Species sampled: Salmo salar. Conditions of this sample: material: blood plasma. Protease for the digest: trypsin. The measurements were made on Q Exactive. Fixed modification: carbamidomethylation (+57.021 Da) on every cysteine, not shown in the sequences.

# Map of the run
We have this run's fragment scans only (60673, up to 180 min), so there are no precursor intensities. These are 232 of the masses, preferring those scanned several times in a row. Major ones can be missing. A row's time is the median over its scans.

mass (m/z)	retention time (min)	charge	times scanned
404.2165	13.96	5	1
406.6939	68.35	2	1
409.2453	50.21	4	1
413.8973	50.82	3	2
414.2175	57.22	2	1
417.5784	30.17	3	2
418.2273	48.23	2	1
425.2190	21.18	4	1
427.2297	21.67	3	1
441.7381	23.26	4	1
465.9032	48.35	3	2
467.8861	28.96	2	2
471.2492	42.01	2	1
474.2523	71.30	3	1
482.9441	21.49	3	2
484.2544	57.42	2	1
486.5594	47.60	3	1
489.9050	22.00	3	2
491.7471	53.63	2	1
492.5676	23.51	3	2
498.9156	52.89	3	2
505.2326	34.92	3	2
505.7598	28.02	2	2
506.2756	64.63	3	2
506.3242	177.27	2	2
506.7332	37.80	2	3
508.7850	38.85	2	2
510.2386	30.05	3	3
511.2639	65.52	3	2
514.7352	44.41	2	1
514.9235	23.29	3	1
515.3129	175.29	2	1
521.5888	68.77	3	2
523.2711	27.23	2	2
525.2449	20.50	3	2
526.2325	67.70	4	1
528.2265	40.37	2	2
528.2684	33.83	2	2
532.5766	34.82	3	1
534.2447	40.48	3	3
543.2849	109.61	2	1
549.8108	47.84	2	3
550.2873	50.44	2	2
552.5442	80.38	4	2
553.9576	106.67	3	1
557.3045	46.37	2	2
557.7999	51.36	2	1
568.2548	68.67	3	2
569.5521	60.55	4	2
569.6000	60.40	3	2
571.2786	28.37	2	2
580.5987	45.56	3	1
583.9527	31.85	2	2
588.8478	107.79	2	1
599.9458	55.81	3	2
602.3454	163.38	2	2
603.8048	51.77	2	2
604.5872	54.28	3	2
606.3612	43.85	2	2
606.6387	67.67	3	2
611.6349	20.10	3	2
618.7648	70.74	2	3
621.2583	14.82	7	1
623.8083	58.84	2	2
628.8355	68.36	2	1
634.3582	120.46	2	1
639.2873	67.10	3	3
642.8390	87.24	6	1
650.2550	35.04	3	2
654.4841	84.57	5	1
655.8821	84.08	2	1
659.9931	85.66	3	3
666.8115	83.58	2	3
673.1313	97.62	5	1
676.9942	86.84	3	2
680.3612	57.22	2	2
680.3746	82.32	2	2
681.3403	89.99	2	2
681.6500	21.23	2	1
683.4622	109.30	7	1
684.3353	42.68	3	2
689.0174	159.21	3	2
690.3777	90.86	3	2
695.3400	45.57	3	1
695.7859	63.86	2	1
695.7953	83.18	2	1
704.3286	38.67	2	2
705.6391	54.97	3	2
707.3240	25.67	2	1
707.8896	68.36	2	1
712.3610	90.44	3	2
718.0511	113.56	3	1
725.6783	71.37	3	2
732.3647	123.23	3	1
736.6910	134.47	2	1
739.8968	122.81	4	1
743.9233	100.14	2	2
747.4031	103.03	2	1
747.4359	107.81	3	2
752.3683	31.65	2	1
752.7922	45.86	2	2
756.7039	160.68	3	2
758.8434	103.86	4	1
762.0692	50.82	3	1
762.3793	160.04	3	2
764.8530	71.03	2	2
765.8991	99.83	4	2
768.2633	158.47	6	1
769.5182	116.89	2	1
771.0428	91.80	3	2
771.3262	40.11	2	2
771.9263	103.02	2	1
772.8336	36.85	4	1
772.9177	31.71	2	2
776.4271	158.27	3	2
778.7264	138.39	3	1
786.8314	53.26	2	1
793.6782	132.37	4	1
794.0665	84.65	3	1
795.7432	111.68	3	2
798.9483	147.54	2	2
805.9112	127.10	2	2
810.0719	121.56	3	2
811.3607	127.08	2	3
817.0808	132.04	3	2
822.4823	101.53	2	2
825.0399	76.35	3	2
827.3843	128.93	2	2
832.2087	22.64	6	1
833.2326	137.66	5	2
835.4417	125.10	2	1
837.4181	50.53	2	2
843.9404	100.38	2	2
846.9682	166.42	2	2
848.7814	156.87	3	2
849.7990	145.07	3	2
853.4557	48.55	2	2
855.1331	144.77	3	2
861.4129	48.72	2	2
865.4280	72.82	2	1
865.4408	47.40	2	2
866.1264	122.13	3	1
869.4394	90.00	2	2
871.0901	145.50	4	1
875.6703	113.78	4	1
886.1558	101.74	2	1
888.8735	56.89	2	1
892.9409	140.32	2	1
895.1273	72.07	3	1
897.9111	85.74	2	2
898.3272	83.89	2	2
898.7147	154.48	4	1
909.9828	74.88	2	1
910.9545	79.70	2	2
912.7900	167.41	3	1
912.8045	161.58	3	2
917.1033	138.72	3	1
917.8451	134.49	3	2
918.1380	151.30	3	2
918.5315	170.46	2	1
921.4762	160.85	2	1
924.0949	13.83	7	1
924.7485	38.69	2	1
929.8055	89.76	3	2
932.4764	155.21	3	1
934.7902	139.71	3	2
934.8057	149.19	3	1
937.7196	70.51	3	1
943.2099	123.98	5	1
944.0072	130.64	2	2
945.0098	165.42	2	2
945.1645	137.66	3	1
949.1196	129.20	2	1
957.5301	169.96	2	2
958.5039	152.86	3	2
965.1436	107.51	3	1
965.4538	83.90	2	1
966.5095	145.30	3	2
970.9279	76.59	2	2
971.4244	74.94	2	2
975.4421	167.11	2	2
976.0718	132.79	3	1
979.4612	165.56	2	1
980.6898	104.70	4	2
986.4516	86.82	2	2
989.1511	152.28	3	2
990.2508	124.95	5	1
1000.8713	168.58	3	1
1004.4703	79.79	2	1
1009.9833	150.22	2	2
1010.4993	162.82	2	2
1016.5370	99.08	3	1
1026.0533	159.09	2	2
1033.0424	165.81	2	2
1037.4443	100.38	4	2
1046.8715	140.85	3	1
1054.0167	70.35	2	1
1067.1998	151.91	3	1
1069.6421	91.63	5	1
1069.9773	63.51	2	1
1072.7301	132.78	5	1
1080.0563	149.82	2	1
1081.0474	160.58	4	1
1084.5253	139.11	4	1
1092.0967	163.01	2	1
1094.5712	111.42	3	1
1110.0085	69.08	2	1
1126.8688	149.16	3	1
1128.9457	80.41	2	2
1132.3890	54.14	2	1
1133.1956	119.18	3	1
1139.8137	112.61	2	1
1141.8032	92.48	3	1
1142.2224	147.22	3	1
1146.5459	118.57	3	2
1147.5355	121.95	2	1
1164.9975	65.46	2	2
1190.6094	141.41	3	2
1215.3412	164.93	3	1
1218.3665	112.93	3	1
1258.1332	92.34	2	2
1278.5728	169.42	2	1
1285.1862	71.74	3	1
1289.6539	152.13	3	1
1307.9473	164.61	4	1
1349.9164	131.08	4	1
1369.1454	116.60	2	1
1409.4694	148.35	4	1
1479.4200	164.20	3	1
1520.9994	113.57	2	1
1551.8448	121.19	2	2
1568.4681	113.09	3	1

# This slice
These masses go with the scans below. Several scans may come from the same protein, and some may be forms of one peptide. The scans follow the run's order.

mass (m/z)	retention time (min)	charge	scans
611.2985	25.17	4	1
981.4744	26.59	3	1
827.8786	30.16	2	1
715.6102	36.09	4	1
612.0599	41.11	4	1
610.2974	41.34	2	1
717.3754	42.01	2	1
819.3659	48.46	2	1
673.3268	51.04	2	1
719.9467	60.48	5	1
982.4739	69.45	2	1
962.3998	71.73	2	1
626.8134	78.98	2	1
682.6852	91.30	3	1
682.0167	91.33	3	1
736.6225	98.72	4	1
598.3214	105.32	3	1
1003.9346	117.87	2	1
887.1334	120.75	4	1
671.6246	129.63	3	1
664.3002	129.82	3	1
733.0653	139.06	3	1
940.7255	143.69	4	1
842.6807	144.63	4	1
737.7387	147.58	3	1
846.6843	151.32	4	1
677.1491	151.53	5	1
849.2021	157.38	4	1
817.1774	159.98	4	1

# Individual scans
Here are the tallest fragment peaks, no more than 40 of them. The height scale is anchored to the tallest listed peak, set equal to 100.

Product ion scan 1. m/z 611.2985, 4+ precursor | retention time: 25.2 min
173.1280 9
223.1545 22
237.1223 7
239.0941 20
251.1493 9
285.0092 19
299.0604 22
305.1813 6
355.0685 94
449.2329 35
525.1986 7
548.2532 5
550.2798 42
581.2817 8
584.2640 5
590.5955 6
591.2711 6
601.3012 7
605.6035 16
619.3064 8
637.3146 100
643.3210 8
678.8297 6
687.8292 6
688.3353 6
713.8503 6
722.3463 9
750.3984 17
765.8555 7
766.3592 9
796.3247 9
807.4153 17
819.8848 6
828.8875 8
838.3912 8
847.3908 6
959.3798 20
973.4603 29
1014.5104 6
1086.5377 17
Peak identities:
y3: 305.1813
y5: 449.2329
y6: 550.2798
y7: 637.3146
y8: 750.3984
y9: 807.4153
b6: 643.3210
b14++: 687.8292
y7-H2O: 619.3064
b14-H2O++: 678.8297
b15-H2O++: 722.3463
b16-H2O++: 765.8555
b16-NH3++: 766.3592
b18-NH3++: 838.3912
a2: 173.1280
b14++ isotope: 688.3353
Proposed peptides:
#1 VTGTHFKPSTSGSSSSSGLSTGSGTK: 90%
Protein: Fibrinogen alpha chain isoform X1 (fga, A0A1S3SBW9)

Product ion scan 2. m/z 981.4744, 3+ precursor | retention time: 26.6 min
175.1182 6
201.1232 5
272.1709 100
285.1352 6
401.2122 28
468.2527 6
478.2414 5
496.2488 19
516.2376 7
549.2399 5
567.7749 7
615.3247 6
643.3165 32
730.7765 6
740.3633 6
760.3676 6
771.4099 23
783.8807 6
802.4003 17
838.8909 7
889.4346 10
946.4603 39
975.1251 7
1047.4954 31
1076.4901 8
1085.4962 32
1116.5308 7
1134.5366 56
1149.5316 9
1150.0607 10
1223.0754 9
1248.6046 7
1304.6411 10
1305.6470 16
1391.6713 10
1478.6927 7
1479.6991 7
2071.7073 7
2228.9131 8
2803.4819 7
Peak identities:
y1: 175.1182
y2: 272.1709
y3: 401.2122
y4: 516.2376
y7: 802.4003
y8: 889.4346
y9: 946.4603
y10: 1047.4954
y11: 1134.5366
y11++: 567.7749
y13: 1304.6411
y14: 1391.6713
y15: 1478.6927
b2: 201.1232
b5: 496.2488
b6: 643.3165
b7: 771.4099
y11-H2O: 1116.5308
y23-NH3++: 1076.4901
b5-H2O: 478.2414
a5: 468.2527
a6: 615.3247
int. HF: 285.1352
y13 isotope: 1305.6470
y15 isotope: 1479.6991
Proposed peptides:
#1 VTGTHFKPSTSGSSSSSGLSTGSGTKDEPR isolated at M+3: 99%
Protein: Fibrinogen alpha chain isoform X1 (fga, A0A1S3SBW9)

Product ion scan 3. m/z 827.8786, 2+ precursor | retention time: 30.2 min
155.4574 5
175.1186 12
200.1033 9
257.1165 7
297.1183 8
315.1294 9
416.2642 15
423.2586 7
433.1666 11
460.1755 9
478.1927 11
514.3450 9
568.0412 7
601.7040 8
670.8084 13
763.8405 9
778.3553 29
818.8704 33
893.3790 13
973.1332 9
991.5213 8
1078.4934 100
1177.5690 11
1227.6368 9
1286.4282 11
Peak identities:
y1: 175.1186
y3: 416.2642
y6: 778.3553
y7: 893.3790
y9: 1078.4934
y10: 1177.5690
y11++: 670.8084
y13++: 763.8405
b2: 200.1033
b3: 315.1294
b4: 478.1927
b3-H2O: 297.1183
b4-H2O: 460.1755
p-H2O++: 818.8704
Proposed peptides:
#1 QADYVGKDCSDIQR: 99%
Protein: Fibrinogen alpha chain isoform X1 (fga, A0A1S3SBW9)

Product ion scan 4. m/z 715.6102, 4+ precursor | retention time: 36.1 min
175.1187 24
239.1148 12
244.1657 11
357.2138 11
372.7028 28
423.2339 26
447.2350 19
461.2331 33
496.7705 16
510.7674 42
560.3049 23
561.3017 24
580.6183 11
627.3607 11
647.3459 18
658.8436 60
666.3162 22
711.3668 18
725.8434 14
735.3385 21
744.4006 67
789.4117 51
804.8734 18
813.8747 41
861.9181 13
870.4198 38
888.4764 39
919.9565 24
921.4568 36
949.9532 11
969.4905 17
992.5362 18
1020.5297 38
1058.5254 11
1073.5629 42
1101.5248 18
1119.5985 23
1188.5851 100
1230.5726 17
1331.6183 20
Peak identities:
y1: 175.1187
y5: 647.3459
y6: 744.4006
y6++: 372.7028
y10: 1101.5248
y11: 1230.5726
y12: 1331.6183
y12++: 666.3162
y15++: 813.8747
y16++: 870.4198
y16+++: 580.6183
y17++: 919.9565
y18++: 969.4905
b6: 627.3607
b8: 921.4568
b8++: 461.2331
b9: 1020.5297
b9++: 510.7674
b10: 1119.5985
y13-H2O++: 725.8434
y15-H2O++: 804.8734
y16-NH3++: 861.9181
a9: 992.5362
int. TH: 239.1148
Proposed peptides:
#1 SKRPSAYMVVLGTHTEGGNEPSKQER isolated at M+1: 90%
Protein: Plasminogen (LOC106571394, A0A1S3MAB2)

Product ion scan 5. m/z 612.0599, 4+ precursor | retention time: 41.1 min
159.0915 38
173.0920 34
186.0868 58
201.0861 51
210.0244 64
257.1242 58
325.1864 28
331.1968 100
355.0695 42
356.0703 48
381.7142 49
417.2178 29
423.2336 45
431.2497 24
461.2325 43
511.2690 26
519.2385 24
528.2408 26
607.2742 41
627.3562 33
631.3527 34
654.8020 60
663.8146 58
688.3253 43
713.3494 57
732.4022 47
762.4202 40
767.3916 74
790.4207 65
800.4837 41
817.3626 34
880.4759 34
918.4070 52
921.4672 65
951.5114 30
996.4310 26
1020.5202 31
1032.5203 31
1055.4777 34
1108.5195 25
Peak identities:
y3: 331.1968
y7: 688.3253
y8: 817.3626
y9: 918.4070
y10: 1055.4777
y10++: 528.2408
y12++: 607.2742
y13++: 663.8146
y14++: 713.3494
b6: 627.3562
b7: 790.4207
b8: 921.4672
b8++: 461.2325
b9: 1020.5202
y10-H2O++: 519.2385
y13-H2O++: 654.8020
a7: 762.4202
Proposed peptides:
#1 SKRPSAYMVVLGTHTEGGNEPSK: 99%
Protein: Plasminogen (LOC106571394, A0A1S3MAB2)

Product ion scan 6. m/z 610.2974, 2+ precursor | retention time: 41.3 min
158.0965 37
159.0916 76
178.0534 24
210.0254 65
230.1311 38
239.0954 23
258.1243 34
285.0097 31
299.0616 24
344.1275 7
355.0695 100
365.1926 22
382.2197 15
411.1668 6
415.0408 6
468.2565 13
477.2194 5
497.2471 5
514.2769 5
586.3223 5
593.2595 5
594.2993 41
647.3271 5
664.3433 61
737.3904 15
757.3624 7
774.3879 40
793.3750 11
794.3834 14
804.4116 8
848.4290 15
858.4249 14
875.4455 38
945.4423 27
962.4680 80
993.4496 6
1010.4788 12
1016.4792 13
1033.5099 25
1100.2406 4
Peak identities:
y4: 514.2769
y6: 774.3879
y7: 875.4455
y8: 962.4680
y9: 1033.5099
b2: 258.1243
y4-NH3: 497.2471
y5-NH3: 594.2993
y6-NH3: 757.3624
y7-NH3: 858.4249
y8-NH3: 945.4423
y9-NH3: 1016.4792
a2: 230.1311
int. PQR: 382.2197
imm(W): 159.0916
Proposed peptides:
#1 WASTYPQRPN: 99%
Protein: Plasminogen (LOC106571394, A0A1S3MAB2)

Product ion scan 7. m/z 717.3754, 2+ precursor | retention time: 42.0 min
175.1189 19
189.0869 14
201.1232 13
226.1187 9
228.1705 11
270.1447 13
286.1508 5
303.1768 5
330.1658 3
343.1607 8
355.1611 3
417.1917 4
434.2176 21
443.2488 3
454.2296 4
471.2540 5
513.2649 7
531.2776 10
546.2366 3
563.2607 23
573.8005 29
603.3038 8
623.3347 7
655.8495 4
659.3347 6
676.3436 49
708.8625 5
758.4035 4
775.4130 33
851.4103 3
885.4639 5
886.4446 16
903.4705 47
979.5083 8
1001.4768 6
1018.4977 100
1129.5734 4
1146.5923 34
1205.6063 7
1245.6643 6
Peak identities:
y1: 175.1189
y2: 303.1768
y3: 434.2176
y4: 563.2607
y5: 676.3436
y6: 775.4130
y7: 903.4705
y8: 1018.4977
y9: 1146.5923
y9++: 573.8005
y10: 1245.6643
y10++: 623.3347
b2: 189.0869
b5: 531.2776
b6: 659.3347
b7: 758.4035
y2-NH3: 286.1508
y3-NH3: 417.1917
y4-NH3: 546.2366
y7-H2O: 885.4639
y7-NH3: 886.4446
y8-NH3: 1001.4768
y9-NH3: 1129.5734
b3-H2O: 270.1447
b5-H2O: 513.2649
p-NH3++: 708.8625
int. VK: 228.1705
int. DQV: 343.1607
int. VKDQ: 471.2540
Proposed peptides:
#1 TSVKDQVIEMQR: 99%
Protein: Fibrinogen alpha chain isoform X1 (fga, A0A1S3SBW9)

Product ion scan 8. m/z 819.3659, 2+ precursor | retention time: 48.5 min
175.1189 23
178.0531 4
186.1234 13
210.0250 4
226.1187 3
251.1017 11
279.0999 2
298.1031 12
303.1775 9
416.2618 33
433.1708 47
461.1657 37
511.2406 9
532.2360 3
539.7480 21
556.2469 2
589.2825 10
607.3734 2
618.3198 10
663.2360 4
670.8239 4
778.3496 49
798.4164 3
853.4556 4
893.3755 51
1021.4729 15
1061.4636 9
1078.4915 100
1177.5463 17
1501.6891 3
Compared with scan 3, the neutral mass is about 17.03 Da lighter. Recurring here: scan 3's y1, y3, y6, y7, y9 and y11++. Moved by the same mass: that scan's b3 to 298.1031, b4 to 461.1657.
Peak identities:
y1: 175.1189
y2: 303.1775
y3: 416.2618
y5: 618.3198
y6: 778.3496
y7: 893.3755
y8: 1021.4729
y8++: 511.2406
y9: 1078.4915
y9++: 539.7480
y10++: 589.2825
y11++: 670.8239
b3: 298.1031
b4: 461.1657
y9-NH3: 1061.4636
a4: 433.1708
int. GK: 186.1234
Proposed peptides:
#1 (pyro)-QADYVGKDCSDIQR: 99%
Protein: Fibrinogen alpha chain isoform X1 (fga, A0A1S3SBW9)

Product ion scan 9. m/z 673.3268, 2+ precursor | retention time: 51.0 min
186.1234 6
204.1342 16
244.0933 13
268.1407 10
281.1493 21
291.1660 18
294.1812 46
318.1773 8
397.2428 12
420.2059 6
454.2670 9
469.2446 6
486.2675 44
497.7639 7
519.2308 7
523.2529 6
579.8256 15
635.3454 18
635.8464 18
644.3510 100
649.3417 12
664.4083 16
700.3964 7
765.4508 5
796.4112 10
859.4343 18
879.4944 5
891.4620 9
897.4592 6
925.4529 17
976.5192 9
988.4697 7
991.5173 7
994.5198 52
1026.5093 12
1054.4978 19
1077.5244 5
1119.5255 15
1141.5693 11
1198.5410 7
Peak identities:
y2: 204.1342
y3: 318.1773
y5: 486.2675
y7: 700.3964
b2: 244.0933
y2-H2O: 186.1234
y5-NH3: 469.2446
Proposed peptides:
#1 DQECLTIPANGK: 90%
Protein: Plasminogen (LOC106571394, A0A1S3MAB2)

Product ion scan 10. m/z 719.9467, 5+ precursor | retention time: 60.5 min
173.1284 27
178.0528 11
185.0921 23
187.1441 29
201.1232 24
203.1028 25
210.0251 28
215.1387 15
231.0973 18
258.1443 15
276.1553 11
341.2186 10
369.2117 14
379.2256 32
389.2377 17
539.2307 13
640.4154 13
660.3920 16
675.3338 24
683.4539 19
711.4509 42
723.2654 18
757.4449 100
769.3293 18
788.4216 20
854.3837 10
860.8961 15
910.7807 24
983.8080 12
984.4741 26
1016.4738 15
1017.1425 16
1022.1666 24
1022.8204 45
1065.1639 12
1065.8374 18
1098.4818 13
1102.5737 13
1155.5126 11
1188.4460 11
Peak identities:
y2: 276.1553
y3: 389.2377
y6: 660.3920
y7: 757.4449
y7++: 379.2256
y14++: 788.4216
y25+++: 983.8080
y26+++: 1022.1666
y27+++: 1065.1639
b2: 201.1232
y2-H2O: 258.1443
a2: 173.1284
int. IPSA: 369.2117
Proposed peptides:
#1 ISTTEN(deam)GYTCQHWNAQKPHNHGYIPSALLEK: 45%
#2 ISTTENGYTCQHWN(deam)AQKPHNHGYIPSALLEK: 25%
#3 ISTTENGYTCQHWNAQ(deam)KPHNHGYIPSALLEK: 5%
The doubt is over which residue is modified.
Protein: Plasminogen (LOC106571394, A0A1S3MAB2), if the peptide is right

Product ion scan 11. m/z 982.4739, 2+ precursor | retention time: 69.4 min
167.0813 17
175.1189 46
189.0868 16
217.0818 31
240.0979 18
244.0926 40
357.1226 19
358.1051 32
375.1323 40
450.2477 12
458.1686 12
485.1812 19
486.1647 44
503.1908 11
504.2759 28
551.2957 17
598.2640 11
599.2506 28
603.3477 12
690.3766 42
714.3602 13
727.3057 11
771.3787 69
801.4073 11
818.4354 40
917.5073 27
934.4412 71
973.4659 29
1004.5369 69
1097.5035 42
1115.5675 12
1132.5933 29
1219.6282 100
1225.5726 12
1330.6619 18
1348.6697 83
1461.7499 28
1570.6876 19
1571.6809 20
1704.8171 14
Peak identities:
y1: 175.1189
y4: 504.2759
y5: 603.3477
y6: 690.3766
y7: 818.4354
y8: 917.5073
y9: 1004.5369
y10: 1132.5933
y11: 1219.6282
y12: 1348.6697
y13: 1461.7499
b3: 375.1323
b4: 503.1908
y7-NH3: 801.4073
y8-H2O++: 450.2477
y10-NH3: 1115.5675
y12-H2O: 1330.6619
b3-H2O: 357.1226
b3-NH3: 358.1051
b4-H2O: 485.1812
b4-NH3: 486.1647
b5-H2O: 598.2640
b5-NH3: 599.2506
b6-H2O: 727.3057
p-H2O++: 973.4659
int. ES-CO: 189.0868
int. ES: 217.0818
int. DQ: 244.0926
Proposed peptides:
#1 QMDQLESQSVQSVETVR: 99%
Protein: Fibrinogen alpha chain isoform X1 (fga, A0A1S3SBW9)

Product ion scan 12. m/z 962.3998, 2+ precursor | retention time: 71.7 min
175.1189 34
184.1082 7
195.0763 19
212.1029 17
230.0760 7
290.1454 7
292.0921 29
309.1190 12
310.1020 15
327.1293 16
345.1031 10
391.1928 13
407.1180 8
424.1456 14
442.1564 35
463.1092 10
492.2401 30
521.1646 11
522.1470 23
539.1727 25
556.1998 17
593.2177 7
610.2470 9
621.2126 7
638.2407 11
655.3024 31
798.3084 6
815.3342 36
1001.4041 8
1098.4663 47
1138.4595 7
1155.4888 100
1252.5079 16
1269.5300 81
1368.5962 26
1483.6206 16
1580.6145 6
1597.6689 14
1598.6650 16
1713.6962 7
Peak identities:
y1: 175.1189
y2: 290.1454
y3: 391.1928
y4: 492.2401
y5: 655.3024
y6: 815.3342
y7: 1001.4041
y8: 1098.4663
y9: 1155.4888
y10: 1269.5300
y11: 1368.5962
y12: 1483.6206
y13: 1597.6689
b2: 212.1029
b3: 327.1293
b5: 556.1998
y6-NH3: 798.3084
y9-NH3: 1138.4595
y10-NH3: 1252.5079
b2-NH3: 195.0763
b3-H2O: 309.1190
b3-NH3: 310.1020
b4-NH3: 424.1456
b5-NH3: 539.1727
b6-NH3: 638.2407
a2: 184.1082
int. DN: 230.0760
int. DND: 345.1031
int. PDND: 442.1564
y13 isotope: 1598.6650
Proposed peptides:
#1 NPDNDVNGPWCYTTDR: 99%
Protein: Plasminogen (LOC106571394, A0A1S3MAB2)

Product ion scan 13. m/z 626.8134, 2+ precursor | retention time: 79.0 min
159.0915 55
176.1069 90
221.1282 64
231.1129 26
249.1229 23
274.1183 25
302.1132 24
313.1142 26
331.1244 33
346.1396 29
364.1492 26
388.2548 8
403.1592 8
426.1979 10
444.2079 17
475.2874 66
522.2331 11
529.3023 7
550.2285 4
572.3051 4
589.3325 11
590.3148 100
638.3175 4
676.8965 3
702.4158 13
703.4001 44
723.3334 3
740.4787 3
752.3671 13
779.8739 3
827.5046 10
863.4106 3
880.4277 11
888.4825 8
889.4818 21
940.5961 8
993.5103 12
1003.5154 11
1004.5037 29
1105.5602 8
Peak identities:
y3: 388.2548
y4: 475.2874
y5: 590.3148
y6: 703.4001
y7: 889.4818
y8: 1004.5037
y9: 1105.5602
b2: 249.1229
b3: 364.1492
b4: 550.2285
y5-H2O: 572.3051
b2-H2O: 231.1129
b3-H2O: 346.1396
a2: 221.1282
a4: 522.2331
int. DW-CO: 274.1183
int. DW: 302.1132
int. N(deam)SQ-H2O: 313.1142
int. N(deam)SQ: 331.1244
int. TDW: 403.1592
int. IN(deam)SQ: 444.2079
imm(W): 159.0915
Proposed peptides:
#1 FTDWIN(deam)SQIK: 99%
Protein: Plasminogen (LOC106571394, A0A1S3MAB2)

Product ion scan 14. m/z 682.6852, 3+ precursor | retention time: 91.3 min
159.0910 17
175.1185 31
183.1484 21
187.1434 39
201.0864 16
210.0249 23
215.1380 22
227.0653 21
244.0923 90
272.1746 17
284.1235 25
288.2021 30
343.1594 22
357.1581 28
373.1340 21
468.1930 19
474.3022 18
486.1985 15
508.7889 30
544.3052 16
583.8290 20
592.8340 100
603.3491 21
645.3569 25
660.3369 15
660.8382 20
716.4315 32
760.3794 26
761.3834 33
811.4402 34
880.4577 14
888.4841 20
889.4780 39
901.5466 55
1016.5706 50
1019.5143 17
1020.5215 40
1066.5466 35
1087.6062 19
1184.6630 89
Peak identities:
y1: 175.1185
y2: 288.2021
y4: 474.3022
y5: 603.3491
y6: 716.4315
y8: 901.5466
y9: 1016.5706
y9++: 508.7889
y10: 1087.6062
y10++: 544.3052
y11: 1184.6630
y11++: 592.8340
b2: 244.0923
b3: 373.1340
y11-H2O++: 583.8290
b2-NH3: 227.0653
int. LT-CO: 187.1434
int. LT: 215.1380
int. PAN(deam): 284.1235
Proposed peptides:
#1 DQECLTIPAN(deam)GKIESVLR isolated at M+2: 90%
Protein: Plasminogen (LOC106571394, A0A1S3MAB2)

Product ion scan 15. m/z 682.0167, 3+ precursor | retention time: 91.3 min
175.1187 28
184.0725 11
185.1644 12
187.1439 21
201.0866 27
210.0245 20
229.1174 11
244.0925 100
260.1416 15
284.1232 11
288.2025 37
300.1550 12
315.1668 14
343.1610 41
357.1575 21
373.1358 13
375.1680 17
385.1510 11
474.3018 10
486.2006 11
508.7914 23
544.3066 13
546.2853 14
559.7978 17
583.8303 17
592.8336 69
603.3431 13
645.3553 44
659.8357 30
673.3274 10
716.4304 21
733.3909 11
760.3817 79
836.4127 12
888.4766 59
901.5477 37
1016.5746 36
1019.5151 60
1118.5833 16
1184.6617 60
Relative to scan 9, the neutral mass is about 698.39 Da heavier. The peaks in common include that scan's b2. Moved by the same mass: scan 9's y3 to 1016.5746 (y9 here), y5 to 1184.6617 (y11 here).
Peak identities:
y1: 175.1187
y2: 288.2025
y4: 474.3018
y5: 603.3431
y6: 716.4304
y8: 901.5477
y9: 1016.5746
y9++: 508.7914
y10++: 544.3066
y11: 1184.6617
y11++: 592.8336
b2: 244.0925
b3: 373.1358
y11-H2O++: 583.8303
int. PAN(deam): 284.1232
int. CLT-H2O: 357.1575
int. CLT: 375.1680
Proposed peptides:
#1 DQECLTIPAN(deam)GKIESVLR: 99%
Protein: Plasminogen (LOC106571394, A0A1S3MAB2)

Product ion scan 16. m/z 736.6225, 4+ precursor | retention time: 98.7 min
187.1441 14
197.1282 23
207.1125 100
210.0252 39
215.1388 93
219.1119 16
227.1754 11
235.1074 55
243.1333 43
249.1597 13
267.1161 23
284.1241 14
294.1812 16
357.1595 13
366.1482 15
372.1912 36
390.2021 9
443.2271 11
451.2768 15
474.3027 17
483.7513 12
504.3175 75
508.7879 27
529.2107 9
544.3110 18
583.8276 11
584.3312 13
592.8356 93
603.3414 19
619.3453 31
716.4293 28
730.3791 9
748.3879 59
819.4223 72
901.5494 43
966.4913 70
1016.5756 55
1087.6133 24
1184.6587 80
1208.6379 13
Peak identities:
y4: 474.3027
y5: 603.3414
y6: 716.4293
y8: 901.5494
y8++: 451.2768
y9: 1016.5756
y9++: 508.7879
y10: 1087.6133
y10++: 544.3110
y11: 1184.6587
y11++: 592.8356
b2: 235.1074
b3: 366.1482
b4: 529.2107
y11-H2O++: 583.8276
a2: 207.1125
int. LT-CO: 187.1441
int. LT-H2O: 197.1282
int. LT: 215.1388
int. IE: 243.1333
int. PAN(deam): 284.1241
y11-H2O++ isotope: 584.3312
Proposed peptides:
#1 SFMYIEKDQECLTIPAN(deam)GKIESVLR isolated at M+1: 90%
Protein: Plasminogen (LOC106571394, A0A1S3MAB2)

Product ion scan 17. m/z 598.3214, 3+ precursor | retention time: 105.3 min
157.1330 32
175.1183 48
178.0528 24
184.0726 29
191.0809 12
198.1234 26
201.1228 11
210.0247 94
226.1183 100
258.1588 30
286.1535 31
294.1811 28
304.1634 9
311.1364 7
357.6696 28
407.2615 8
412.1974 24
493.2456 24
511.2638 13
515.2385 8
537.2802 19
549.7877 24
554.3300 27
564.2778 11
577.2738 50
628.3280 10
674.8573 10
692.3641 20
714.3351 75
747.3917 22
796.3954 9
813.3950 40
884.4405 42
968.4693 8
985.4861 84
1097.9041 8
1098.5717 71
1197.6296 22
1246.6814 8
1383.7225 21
Peak identities:
y1: 175.1183
y2: 304.1634
y4: 577.2738
y5: 714.3351
y5++: 357.6696
y6: 813.3950
y7: 884.4405
y8: 985.4861
y8++: 493.2456
y9: 1098.5717
y9++: 549.7877
y10: 1197.6296
y11: 1383.7225
y11++: 692.3641
y2-H2O: 286.1535
y8-NH3: 968.4693
y12-H2O++: 747.3917
y13-NH3++: 796.3954
a2: 157.1330
int. PQ-CO: 198.1234
int. PQ: 226.1183
int. PQW: 412.1974
int. PQWV: 511.2638
Proposed peptides:
#1 IAPQWVLTAVHCLER: 99%
Protein: Plasminogen (LOC106571394, A0A1S3MAB2)

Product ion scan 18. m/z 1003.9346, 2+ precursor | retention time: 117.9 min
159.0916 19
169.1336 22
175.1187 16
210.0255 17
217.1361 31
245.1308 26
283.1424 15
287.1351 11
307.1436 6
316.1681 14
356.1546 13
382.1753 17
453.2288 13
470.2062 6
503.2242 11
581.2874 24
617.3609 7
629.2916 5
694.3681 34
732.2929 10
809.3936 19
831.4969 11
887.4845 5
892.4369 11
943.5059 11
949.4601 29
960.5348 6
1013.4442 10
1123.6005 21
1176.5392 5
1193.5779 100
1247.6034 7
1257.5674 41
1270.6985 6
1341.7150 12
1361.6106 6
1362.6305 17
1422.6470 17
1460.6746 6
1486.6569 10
Peak identities:
y1: 175.1187
y3: 453.2288
y5: 581.2874
y6: 694.3681
y7: 809.3936
y9: 1013.4442
y11: 1257.5674
y11++: 629.2916
y14: 1486.6569
y8-CH4SO: 892.4369
y9-CH4SO: 949.4601
y11-CH4SO: 1193.5779
y14-CH4SO: 1422.6470
b5-H2O: 356.1546
b6-H2O: 503.2242
b9-H2O: 732.2929
Proposed peptides:
#1 TGGTGFGGDPFGM(ox)DLGAFMR: 90%
Protein: Fibrinogen alpha chain isoform X1 (fga, A0A1S3SBW9)

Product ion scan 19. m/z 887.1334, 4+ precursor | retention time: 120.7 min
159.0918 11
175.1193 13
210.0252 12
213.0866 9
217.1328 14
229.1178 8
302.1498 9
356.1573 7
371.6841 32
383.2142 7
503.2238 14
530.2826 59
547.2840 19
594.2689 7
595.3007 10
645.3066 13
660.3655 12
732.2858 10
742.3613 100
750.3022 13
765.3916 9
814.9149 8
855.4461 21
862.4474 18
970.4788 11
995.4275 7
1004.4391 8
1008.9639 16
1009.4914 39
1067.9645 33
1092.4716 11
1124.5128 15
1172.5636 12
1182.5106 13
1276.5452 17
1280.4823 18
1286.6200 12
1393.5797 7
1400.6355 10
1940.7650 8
Peak identities:
y1: 175.1193
y3: 383.2142
y4: 530.2826
y5: 645.3066
y6: 742.3613
y6++: 371.6841
y7: 855.4461
y8: 970.4788
y18++: 1067.9645
y19++: 1124.5128
b9: 750.3022
y16-NH3++: 995.4275
b5-H2O: 356.1573
b6-H2O: 503.2238
b9-H2O: 732.2858
b27-NH3++: 1393.5797
int. DP: 213.0866
int. DL: 229.1178
int. PFG: 302.1498
Proposed peptides:
#1 TGGTGFGGDPFGMDLGAFMRENDEDDIPDFHAR isolated at M+1: 40%
#2 TGGTGFGGDPFGMDLGAFMREN(deam)DEDDIPDFHAR: 10%
Deamidation and a 13C precursor both add about 1 Da.
Protein: Fibrinogen alpha chain isoform X1 (fga, A0A1S3SBW9), if the peptide is right

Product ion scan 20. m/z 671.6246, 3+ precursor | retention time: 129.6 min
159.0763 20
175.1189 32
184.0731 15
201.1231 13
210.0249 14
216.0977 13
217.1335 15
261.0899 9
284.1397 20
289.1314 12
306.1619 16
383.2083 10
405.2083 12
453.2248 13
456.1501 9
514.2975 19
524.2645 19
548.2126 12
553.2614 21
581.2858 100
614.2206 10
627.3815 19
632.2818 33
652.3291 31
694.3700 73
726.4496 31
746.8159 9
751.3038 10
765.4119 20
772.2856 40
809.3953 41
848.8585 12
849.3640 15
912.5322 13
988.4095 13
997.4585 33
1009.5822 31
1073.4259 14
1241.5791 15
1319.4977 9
Against scan 18, this peptide measures about 6.00 Da heavier. Shared peaks include scan 18's y1, y3, y5, y6 and y7.
Peak identities:
y1: 175.1189
y2: 306.1619
y3: 453.2248
y4: 524.2645
y5: 581.2858
y6: 694.3700
y7: 809.3953
y9: 997.4585
y11: 1241.5791
y14++: 746.8159
y16++: 848.8585
b2: 159.0763
b3: 216.0977
b9: 772.2856
b12: 1073.4259
b14: 1319.4977
y2-NH3: 289.1314
int. PFGMD: 548.2126
y16++ isotope: 849.3640
Proposed peptides:
#1 TGGTGFGGDPFGMDLGAFMR, carrying a sodium ion in place of a proton (+21.982 Da) at an undetermined site: 90%
Protein: Fibrinogen alpha chain isoform X1 (fga, A0A1S3SBW9)

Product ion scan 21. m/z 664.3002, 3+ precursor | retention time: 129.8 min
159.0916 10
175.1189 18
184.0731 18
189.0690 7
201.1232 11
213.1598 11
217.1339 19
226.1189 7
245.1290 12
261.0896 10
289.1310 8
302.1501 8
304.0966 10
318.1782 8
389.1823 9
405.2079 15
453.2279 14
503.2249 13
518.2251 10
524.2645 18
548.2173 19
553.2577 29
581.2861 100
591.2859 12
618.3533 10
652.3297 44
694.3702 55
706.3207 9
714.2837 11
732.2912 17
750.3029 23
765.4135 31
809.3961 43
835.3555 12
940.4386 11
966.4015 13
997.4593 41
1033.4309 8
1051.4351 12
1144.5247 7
Against scan 18, this peptide measures about 15.98 Da lighter. The peaks in common include that scan's y1, y3, y5, y6 and y7. Moved by the same mass: that scan's y9 to 997.4593.
Peak identities:
y1: 175.1189
y3: 453.2279
y4: 524.2645
y5: 581.2861
y6: 694.3702
y7: 809.3961
y8: 940.4386
y9: 997.4593
y10: 1144.5247
b9: 750.3029
y2-NH3: 289.1310
b6-H2O: 503.2249
b9-H2O: 732.2912
b12-H2O: 1033.4309
int. GM: 189.0690
int. PF-CO: 217.1339
int. PF: 245.1290
int. PFG: 302.1501
int. GMD: 304.0966
int. PFGMD: 548.2173
Proposed peptides:
#1 TGGTGFGGDPFGMDLGAFMR: 99%
Protein: Fibrinogen alpha chain isoform X1 (fga, A0A1S3SBW9)

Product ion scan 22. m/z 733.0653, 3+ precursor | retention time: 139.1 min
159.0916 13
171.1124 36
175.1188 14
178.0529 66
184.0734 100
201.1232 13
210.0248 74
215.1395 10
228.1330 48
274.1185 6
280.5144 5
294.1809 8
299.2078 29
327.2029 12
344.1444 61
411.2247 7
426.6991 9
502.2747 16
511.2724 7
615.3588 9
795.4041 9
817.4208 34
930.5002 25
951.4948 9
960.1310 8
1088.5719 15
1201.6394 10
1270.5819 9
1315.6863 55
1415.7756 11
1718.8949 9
Peak identities:
y2: 294.1809
y4: 502.2747
y5: 615.3588
y7: 817.4208
y8: 930.5002
y10: 1088.5719
y11: 1201.6394
y13: 1315.6863
b2: 171.1124
b3: 228.1330
b4: 327.2029
a4: 299.2078
int. IDD: 344.1444
Proposed peptides:
#1 AVGVIDDLVGGLSALSDLHAFK: 99%
Protein: a variant or close relative of Hemoglobin subunit alpha (hba, P11251)

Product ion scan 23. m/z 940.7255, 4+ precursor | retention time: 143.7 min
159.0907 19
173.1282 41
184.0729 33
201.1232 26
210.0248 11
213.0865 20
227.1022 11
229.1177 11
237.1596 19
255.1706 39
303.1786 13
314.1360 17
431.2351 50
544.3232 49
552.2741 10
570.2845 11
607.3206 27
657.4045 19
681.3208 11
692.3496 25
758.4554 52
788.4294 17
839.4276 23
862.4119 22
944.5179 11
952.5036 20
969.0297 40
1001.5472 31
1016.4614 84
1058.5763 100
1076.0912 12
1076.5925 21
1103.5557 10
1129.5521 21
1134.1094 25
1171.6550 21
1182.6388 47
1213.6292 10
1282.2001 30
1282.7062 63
Peak identities:
y2: 303.1786
y3: 431.2351
y4: 544.3232
y5: 657.4045
y6: 758.4554
y7: 944.5179
y8: 1001.5472
y9: 1058.5763
y10: 1171.6550
b6: 570.2845
b6-H2O: 552.2741
b9-H2O: 839.4276
imm(W): 159.0907
Proposed peptides:
#1 INPSASLSSPPLNGVVEVYCDQGGFLGGWTLIQQR: 90%
Protein: Fibrinogen alpha chain isoform X1 (fga, A0A1S3SBW9)

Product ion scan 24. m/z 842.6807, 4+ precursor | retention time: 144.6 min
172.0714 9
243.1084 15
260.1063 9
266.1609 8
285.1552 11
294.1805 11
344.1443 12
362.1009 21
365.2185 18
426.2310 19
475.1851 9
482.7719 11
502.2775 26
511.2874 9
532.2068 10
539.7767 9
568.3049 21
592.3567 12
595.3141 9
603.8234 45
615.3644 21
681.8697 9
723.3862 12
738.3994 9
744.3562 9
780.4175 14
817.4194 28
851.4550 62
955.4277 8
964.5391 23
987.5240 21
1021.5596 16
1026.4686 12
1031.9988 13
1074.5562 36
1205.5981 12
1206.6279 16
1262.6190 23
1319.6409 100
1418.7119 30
Peak identities:
y2: 294.1805
y3: 365.2185
y4: 502.2775
y5: 615.3644
y7: 817.4194
y9: 987.5240
y10: 1074.5562
y11: 1205.5981
y12: 1262.6190
y13: 1319.6409
y14: 1418.7119
y20++: 1031.9988
b2: 266.1609
b6: 592.3567
b8: 780.4175
b9: 851.4550
b9++: 426.2310
b10: 964.5391
b10++: 482.7719
b11: 1021.5596
b11++: 511.2874
b12++: 568.3049
b13++: 603.8234
b15++: 681.8697
b13-NH3++: 595.3141
int. GN: 172.0714
int. GNA: 243.1084
int. MGA: 260.1063
int. IGN: 285.1552
int. DDL: 344.1443
int. MDD: 362.1009
int. LMDD: 475.1851
Proposed peptides:
#1 KHGGVIMGAIGNAVGLMDDLVGGMSGLSDLHAFK: 99%
Protein: Hemoglobin subunit alpha (hba, P11251) (or a close relative)

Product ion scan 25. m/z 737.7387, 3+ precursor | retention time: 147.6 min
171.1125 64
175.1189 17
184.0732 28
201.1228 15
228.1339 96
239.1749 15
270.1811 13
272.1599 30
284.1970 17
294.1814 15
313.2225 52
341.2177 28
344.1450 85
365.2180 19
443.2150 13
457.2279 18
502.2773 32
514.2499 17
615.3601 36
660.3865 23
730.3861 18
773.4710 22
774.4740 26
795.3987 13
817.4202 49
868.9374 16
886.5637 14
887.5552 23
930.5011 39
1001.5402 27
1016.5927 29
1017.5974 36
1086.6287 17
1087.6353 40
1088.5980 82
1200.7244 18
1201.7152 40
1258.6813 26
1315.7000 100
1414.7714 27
Peak identities:
y2: 294.1814
y3: 365.2180
y4: 502.2773
y5: 615.3601
y6: 730.3861
y7: 817.4202
y8: 930.5011
y9: 1001.5402
y12: 1258.6813
y13: 1315.7000
y14: 1414.7714
b2: 171.1125
b3: 228.1339
b4: 341.2177
a4: 313.2225
int. LS: 201.1228
int. VGL: 270.1811
int. LSA: 272.1599
int. GLI: 284.1970
int. IDD: 344.1450
int. DDLV: 443.2150
int. LIDD: 457.2279
Proposed peptides:
#1 AVGLIDDLVGGLSALSDLHAFK: 99%
Protein: a variant or close relative of Hemoglobin subunit alpha (hba, P11251)

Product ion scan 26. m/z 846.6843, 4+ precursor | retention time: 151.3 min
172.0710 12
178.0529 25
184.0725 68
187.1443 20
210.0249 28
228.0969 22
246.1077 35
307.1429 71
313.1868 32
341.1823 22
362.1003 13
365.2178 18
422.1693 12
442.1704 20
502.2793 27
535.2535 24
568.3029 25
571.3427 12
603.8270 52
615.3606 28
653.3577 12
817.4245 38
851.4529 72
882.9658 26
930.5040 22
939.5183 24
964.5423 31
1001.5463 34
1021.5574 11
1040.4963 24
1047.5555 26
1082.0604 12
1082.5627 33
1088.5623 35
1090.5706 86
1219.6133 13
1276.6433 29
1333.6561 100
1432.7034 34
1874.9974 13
Compared with scan 24, the neutral mass is about 16.01 Da heavier. Recurring here: scan 24's b10, b11, b12++, b13++, y3, y4, y5 and y7.
Peak identities:
y3: 365.2178
y4: 502.2793
y5: 615.3606
y7: 817.4245
y8: 930.5040
b9: 851.4529
b10: 964.5423
b11: 1021.5574
b12++: 568.3029
b13++: 603.8270
b14++: 653.3577
b23++: 1082.0604
b30-H2O++: 1432.7034
int. MDD: 362.1003
Proposed peptides:
#1 KHGGVIMGAIGNAVGLMDDLVGGM(ox)SGLSDLHAFK: 75%
#2 KHGGVIMGAIGNAVGLM(ox)DDLVGGMSGLSDLHAFK: 15%
The doubt is over which residue is modified.
Protein: Hemoglobin subunit alpha (hba, P11251) (or a close relative)

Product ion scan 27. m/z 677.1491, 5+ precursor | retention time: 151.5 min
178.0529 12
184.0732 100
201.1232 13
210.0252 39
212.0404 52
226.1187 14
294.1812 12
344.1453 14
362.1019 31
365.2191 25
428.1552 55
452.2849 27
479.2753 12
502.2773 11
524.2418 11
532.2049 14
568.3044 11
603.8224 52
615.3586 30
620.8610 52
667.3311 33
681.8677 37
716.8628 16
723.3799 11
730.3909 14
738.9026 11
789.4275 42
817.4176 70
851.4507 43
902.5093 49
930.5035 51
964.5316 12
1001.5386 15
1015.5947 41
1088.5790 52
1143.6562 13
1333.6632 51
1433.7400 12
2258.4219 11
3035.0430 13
Peak identities:
y2: 294.1812
y3: 365.2191
y4: 502.2773
y5: 615.3586
y6: 730.3909
y7: 817.4176
y8: 930.5035
y9: 1001.5386
y10: 1088.5790
y13: 1333.6632
y13++: 667.3311
y14++: 716.8628
b5: 479.2753
b9: 851.4507
b10: 964.5316
b12++: 568.3044
b13++: 603.8224
b15++: 681.8677
int. LS: 201.1232
int. DDL: 344.1453
int. MDD: 362.1019
Proposed peptides:
#1 KHGGVIMGAIGNAVGLMDDLVGGMSALSDLHAFK: 99%
Protein: a variant or close relative of Hemoglobin subunit alpha (hba, P11251)
Likely co-fragmented peptide: IPQLIAEIMGLR (2+), giving b4 452.2849, y7 789.4275, y8 902.5093, y9 1015.5947, y10 1143.6562

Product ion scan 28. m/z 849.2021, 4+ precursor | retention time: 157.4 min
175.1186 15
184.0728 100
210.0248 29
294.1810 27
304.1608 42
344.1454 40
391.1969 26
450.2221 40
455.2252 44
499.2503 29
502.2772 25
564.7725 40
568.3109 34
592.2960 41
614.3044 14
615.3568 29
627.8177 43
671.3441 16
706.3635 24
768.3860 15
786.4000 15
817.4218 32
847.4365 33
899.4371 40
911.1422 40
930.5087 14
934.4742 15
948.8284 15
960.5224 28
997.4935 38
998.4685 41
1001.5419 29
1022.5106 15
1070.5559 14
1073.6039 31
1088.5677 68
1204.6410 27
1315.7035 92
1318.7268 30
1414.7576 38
Compared with scan 25, this peptide measures about 1182.59 Da heavier. Recurring here: that scan's y2, y4, y5, y7, y8, y9, y13 and y14.
Peak identities:
y2: 294.1810
y4: 502.2772
y5: 615.3568
y7: 817.4218
y8: 930.5087
y9: 1001.5419
y10: 1088.5677
y13: 1315.7035
y14: 1414.7576
b9: 899.4371
b9++: 450.2221
b12++: 592.2960
b13++: 627.8177
y10-H2O: 1070.5559
b6-NH3++: 304.1608
int. IDD: 344.1454
Proposed peptides:
#1 KHGSTIM(ox)GAIGNAVGLIDDLVGGLSALSDLHAFK: 90%
Protein: a variant or close relative of Hemoglobin subunit alpha (hba, P11251)
Likely co-fragmented peptide: ESLKNVDPNMVLMLLNYLYFK (3+), giving b7 786.4000, y6 847.4365, y7 960.5224, b9 997.4935, y8 1073.6039, y9 1204.6410

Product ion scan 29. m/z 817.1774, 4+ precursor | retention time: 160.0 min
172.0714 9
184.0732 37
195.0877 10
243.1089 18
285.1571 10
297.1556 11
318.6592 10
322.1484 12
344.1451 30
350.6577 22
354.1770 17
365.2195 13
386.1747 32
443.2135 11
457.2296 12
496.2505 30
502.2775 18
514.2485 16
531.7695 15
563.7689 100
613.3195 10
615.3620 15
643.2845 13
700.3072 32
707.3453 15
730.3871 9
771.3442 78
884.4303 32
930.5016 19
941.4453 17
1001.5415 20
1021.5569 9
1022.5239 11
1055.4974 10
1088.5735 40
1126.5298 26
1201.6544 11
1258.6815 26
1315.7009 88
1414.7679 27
Relative to scan 28, this peptide measures about 128.10 Da lighter. Shared peaks include that scan's y4, y5, y8, y9, y10, y13 and y14. Shifted by that mass, divided by the ion's charge: that scan's b9 to 771.3442 (b8 here), b9++ to 386.1747 (b8++ here), b13++ to 563.7689 (b12++ here).
Peak identities:
y3: 365.2195
y4: 502.2775
y5: 615.3620
y6: 730.3871
y8: 930.5016
y9: 1001.5415
y10: 1088.5735
y11: 1201.6544
y12: 1258.6815
y13: 1315.7009
y14: 1414.7679
b2: 195.0877
b5: 496.2505
b6: 643.2845
b6++: 322.1484
b7: 700.3072
b7++: 350.6577
b8: 771.3442
b8++: 386.1747
b9: 884.4303
b10: 941.4453
b11: 1055.4974
b12: 1126.5298
b12++: 563.7689
b8-CH4SO: 707.3453
int. GN: 172.0714
int. GNA: 243.1089
int. IGN: 285.1571
int. IDD: 344.1451
int. DDLV: 443.2135
int. LIDD: 457.2296
Proposed peptides:
#1 HGSTIM(ox)GAIGNAVGLIDDLVGGLSALSDLHAFK: 99%
Protein: a variant or close relative of Hemoglobin subunit alpha (hba, P11251)

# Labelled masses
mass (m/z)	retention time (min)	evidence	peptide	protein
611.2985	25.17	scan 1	VTGTHFKPSTSGSSSSSGLSTGSGTK	fga
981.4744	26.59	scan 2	VTGTHFKPSTSGSSSSSGLSTGSGTKDEPR isolated at M+3	fga
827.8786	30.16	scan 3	QADYVGKDCSDIQR	fga
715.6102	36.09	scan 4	SKRPSAYMVVLGTHTEGGNEPSKQER isolated at M+1	Plasminogen (A0A1S3MAB2)
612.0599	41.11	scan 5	SKRPSAYMVVLGTHTEGGNEPSK	Plasminogen (A0A1S3MAB2)
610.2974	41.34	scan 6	WASTYPQRPN	Plasminogen (A0A1S3MAB2)
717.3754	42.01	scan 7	TSVKDQVIEMQR	fga
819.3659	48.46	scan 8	(pyro)-QADYVGKDCSDIQR	fga
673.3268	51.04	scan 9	DQECLTIPANGK	Plasminogen (A0A1S3MAB2)
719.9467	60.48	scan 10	ISTTEN(deam)GYTCQHWNAQKPHNHGYIPSALLEK (only a guess)	Plasminogen (A0A1S3MAB2), if the peptide is right
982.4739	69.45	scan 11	QMDQLESQSVQSVETVR	fga
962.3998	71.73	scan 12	NPDNDVNGPWCYTTDR	Plasminogen (A0A1S3MAB2)
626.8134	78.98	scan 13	FTDWIN(deam)SQIK	Plasminogen (A0A1S3MAB2)
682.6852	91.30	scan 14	DQECLTIPAN(deam)GKIESVLR isolated at M+2	Plasminogen (A0A1S3MAB2)
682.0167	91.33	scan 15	DQECLTIPAN(deam)GKIESVLR	Plasminogen (A0A1S3MAB2)
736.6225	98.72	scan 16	SFMYIEKDQECLTIPAN(deam)GKIESVLR isolated at M+1	Plasminogen (A0A1S3MAB2)
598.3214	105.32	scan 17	IAPQWVLTAVHCLER	Plasminogen (A0A1S3MAB2)
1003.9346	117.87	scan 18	TGGTGFGGDPFGM(ox)DLGAFMR	fga
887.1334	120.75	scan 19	TGGTGFGGDPFGMDLGAFMRENDEDDIPDFHAR isolated at M+1 (only a guess)	fga, if the peptide is right
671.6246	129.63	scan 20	TGGTGFGGDPFGMDLGAFMR with a sodium ion in place of a proton (+21.982 Da); the site is not settled	fga
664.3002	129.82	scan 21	TGGTGFGGDPFGMDLGAFMR	fga
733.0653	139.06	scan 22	AVGVIDDLVGGLSALSDLHAFK	a variant or close relative of hba
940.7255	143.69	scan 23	INPSASLSSPPLNGVVEVYCDQGGFLGGWTLIQQR	fga
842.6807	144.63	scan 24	KHGGVIMGAIGNAVGLMDDLVGGMSGLSDLHAFK	hba (or a close relative)
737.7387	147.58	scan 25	AVGLIDDLVGGLSALSDLHAFK	a variant or close relative of hba
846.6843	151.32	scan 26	KHGGVIMGAIGNAVGLMDDLVGGM(ox)SGLSDLHAFK (site uncertain)	hba (or a close relative)
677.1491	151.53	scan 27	KHGGVIMGAIGNAVGLMDDLVGGMSALSDLHAFK	a variant or close relative of hba
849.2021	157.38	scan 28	KHGSTIM(ox)GAIGNAVGLIDDLVGGLSALSDLHAFK	a variant or close relative of hba
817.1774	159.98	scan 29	HGSTIM(ox)GAIGNAVGLIDDLVGGLSALSDLHAFK	a variant or close relative of hba

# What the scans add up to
- Scans 1, 2, 3, 7, 8, 11, 18, 20, 21 and 23: 7 peptides of Fibrinogen alpha chain isoform X1 (fga, A0A1S3SBW9). These scans cover residues 154-165, 200-216, 274-303, 442-461, 485-498 and 511-545 of its 740 residues. Scan 19 may belong here too.
- Scans 4, 5, 6, 9, 12, 13, 14, 15, 16 and 17: 9 peptides of Plasminogen (LOC106571394, A0A1S3MAB2). These scans cover residues 63-87, 127-136, 530-545, 607-647 and 794-803 of its 806 residues. Scan 10 may belong here too.
- Scans 22, 24, 25, 26, 27, 28 and 29: 6 peptides of Hemoglobin subunit alpha (hba, P11251) or of its close relatives.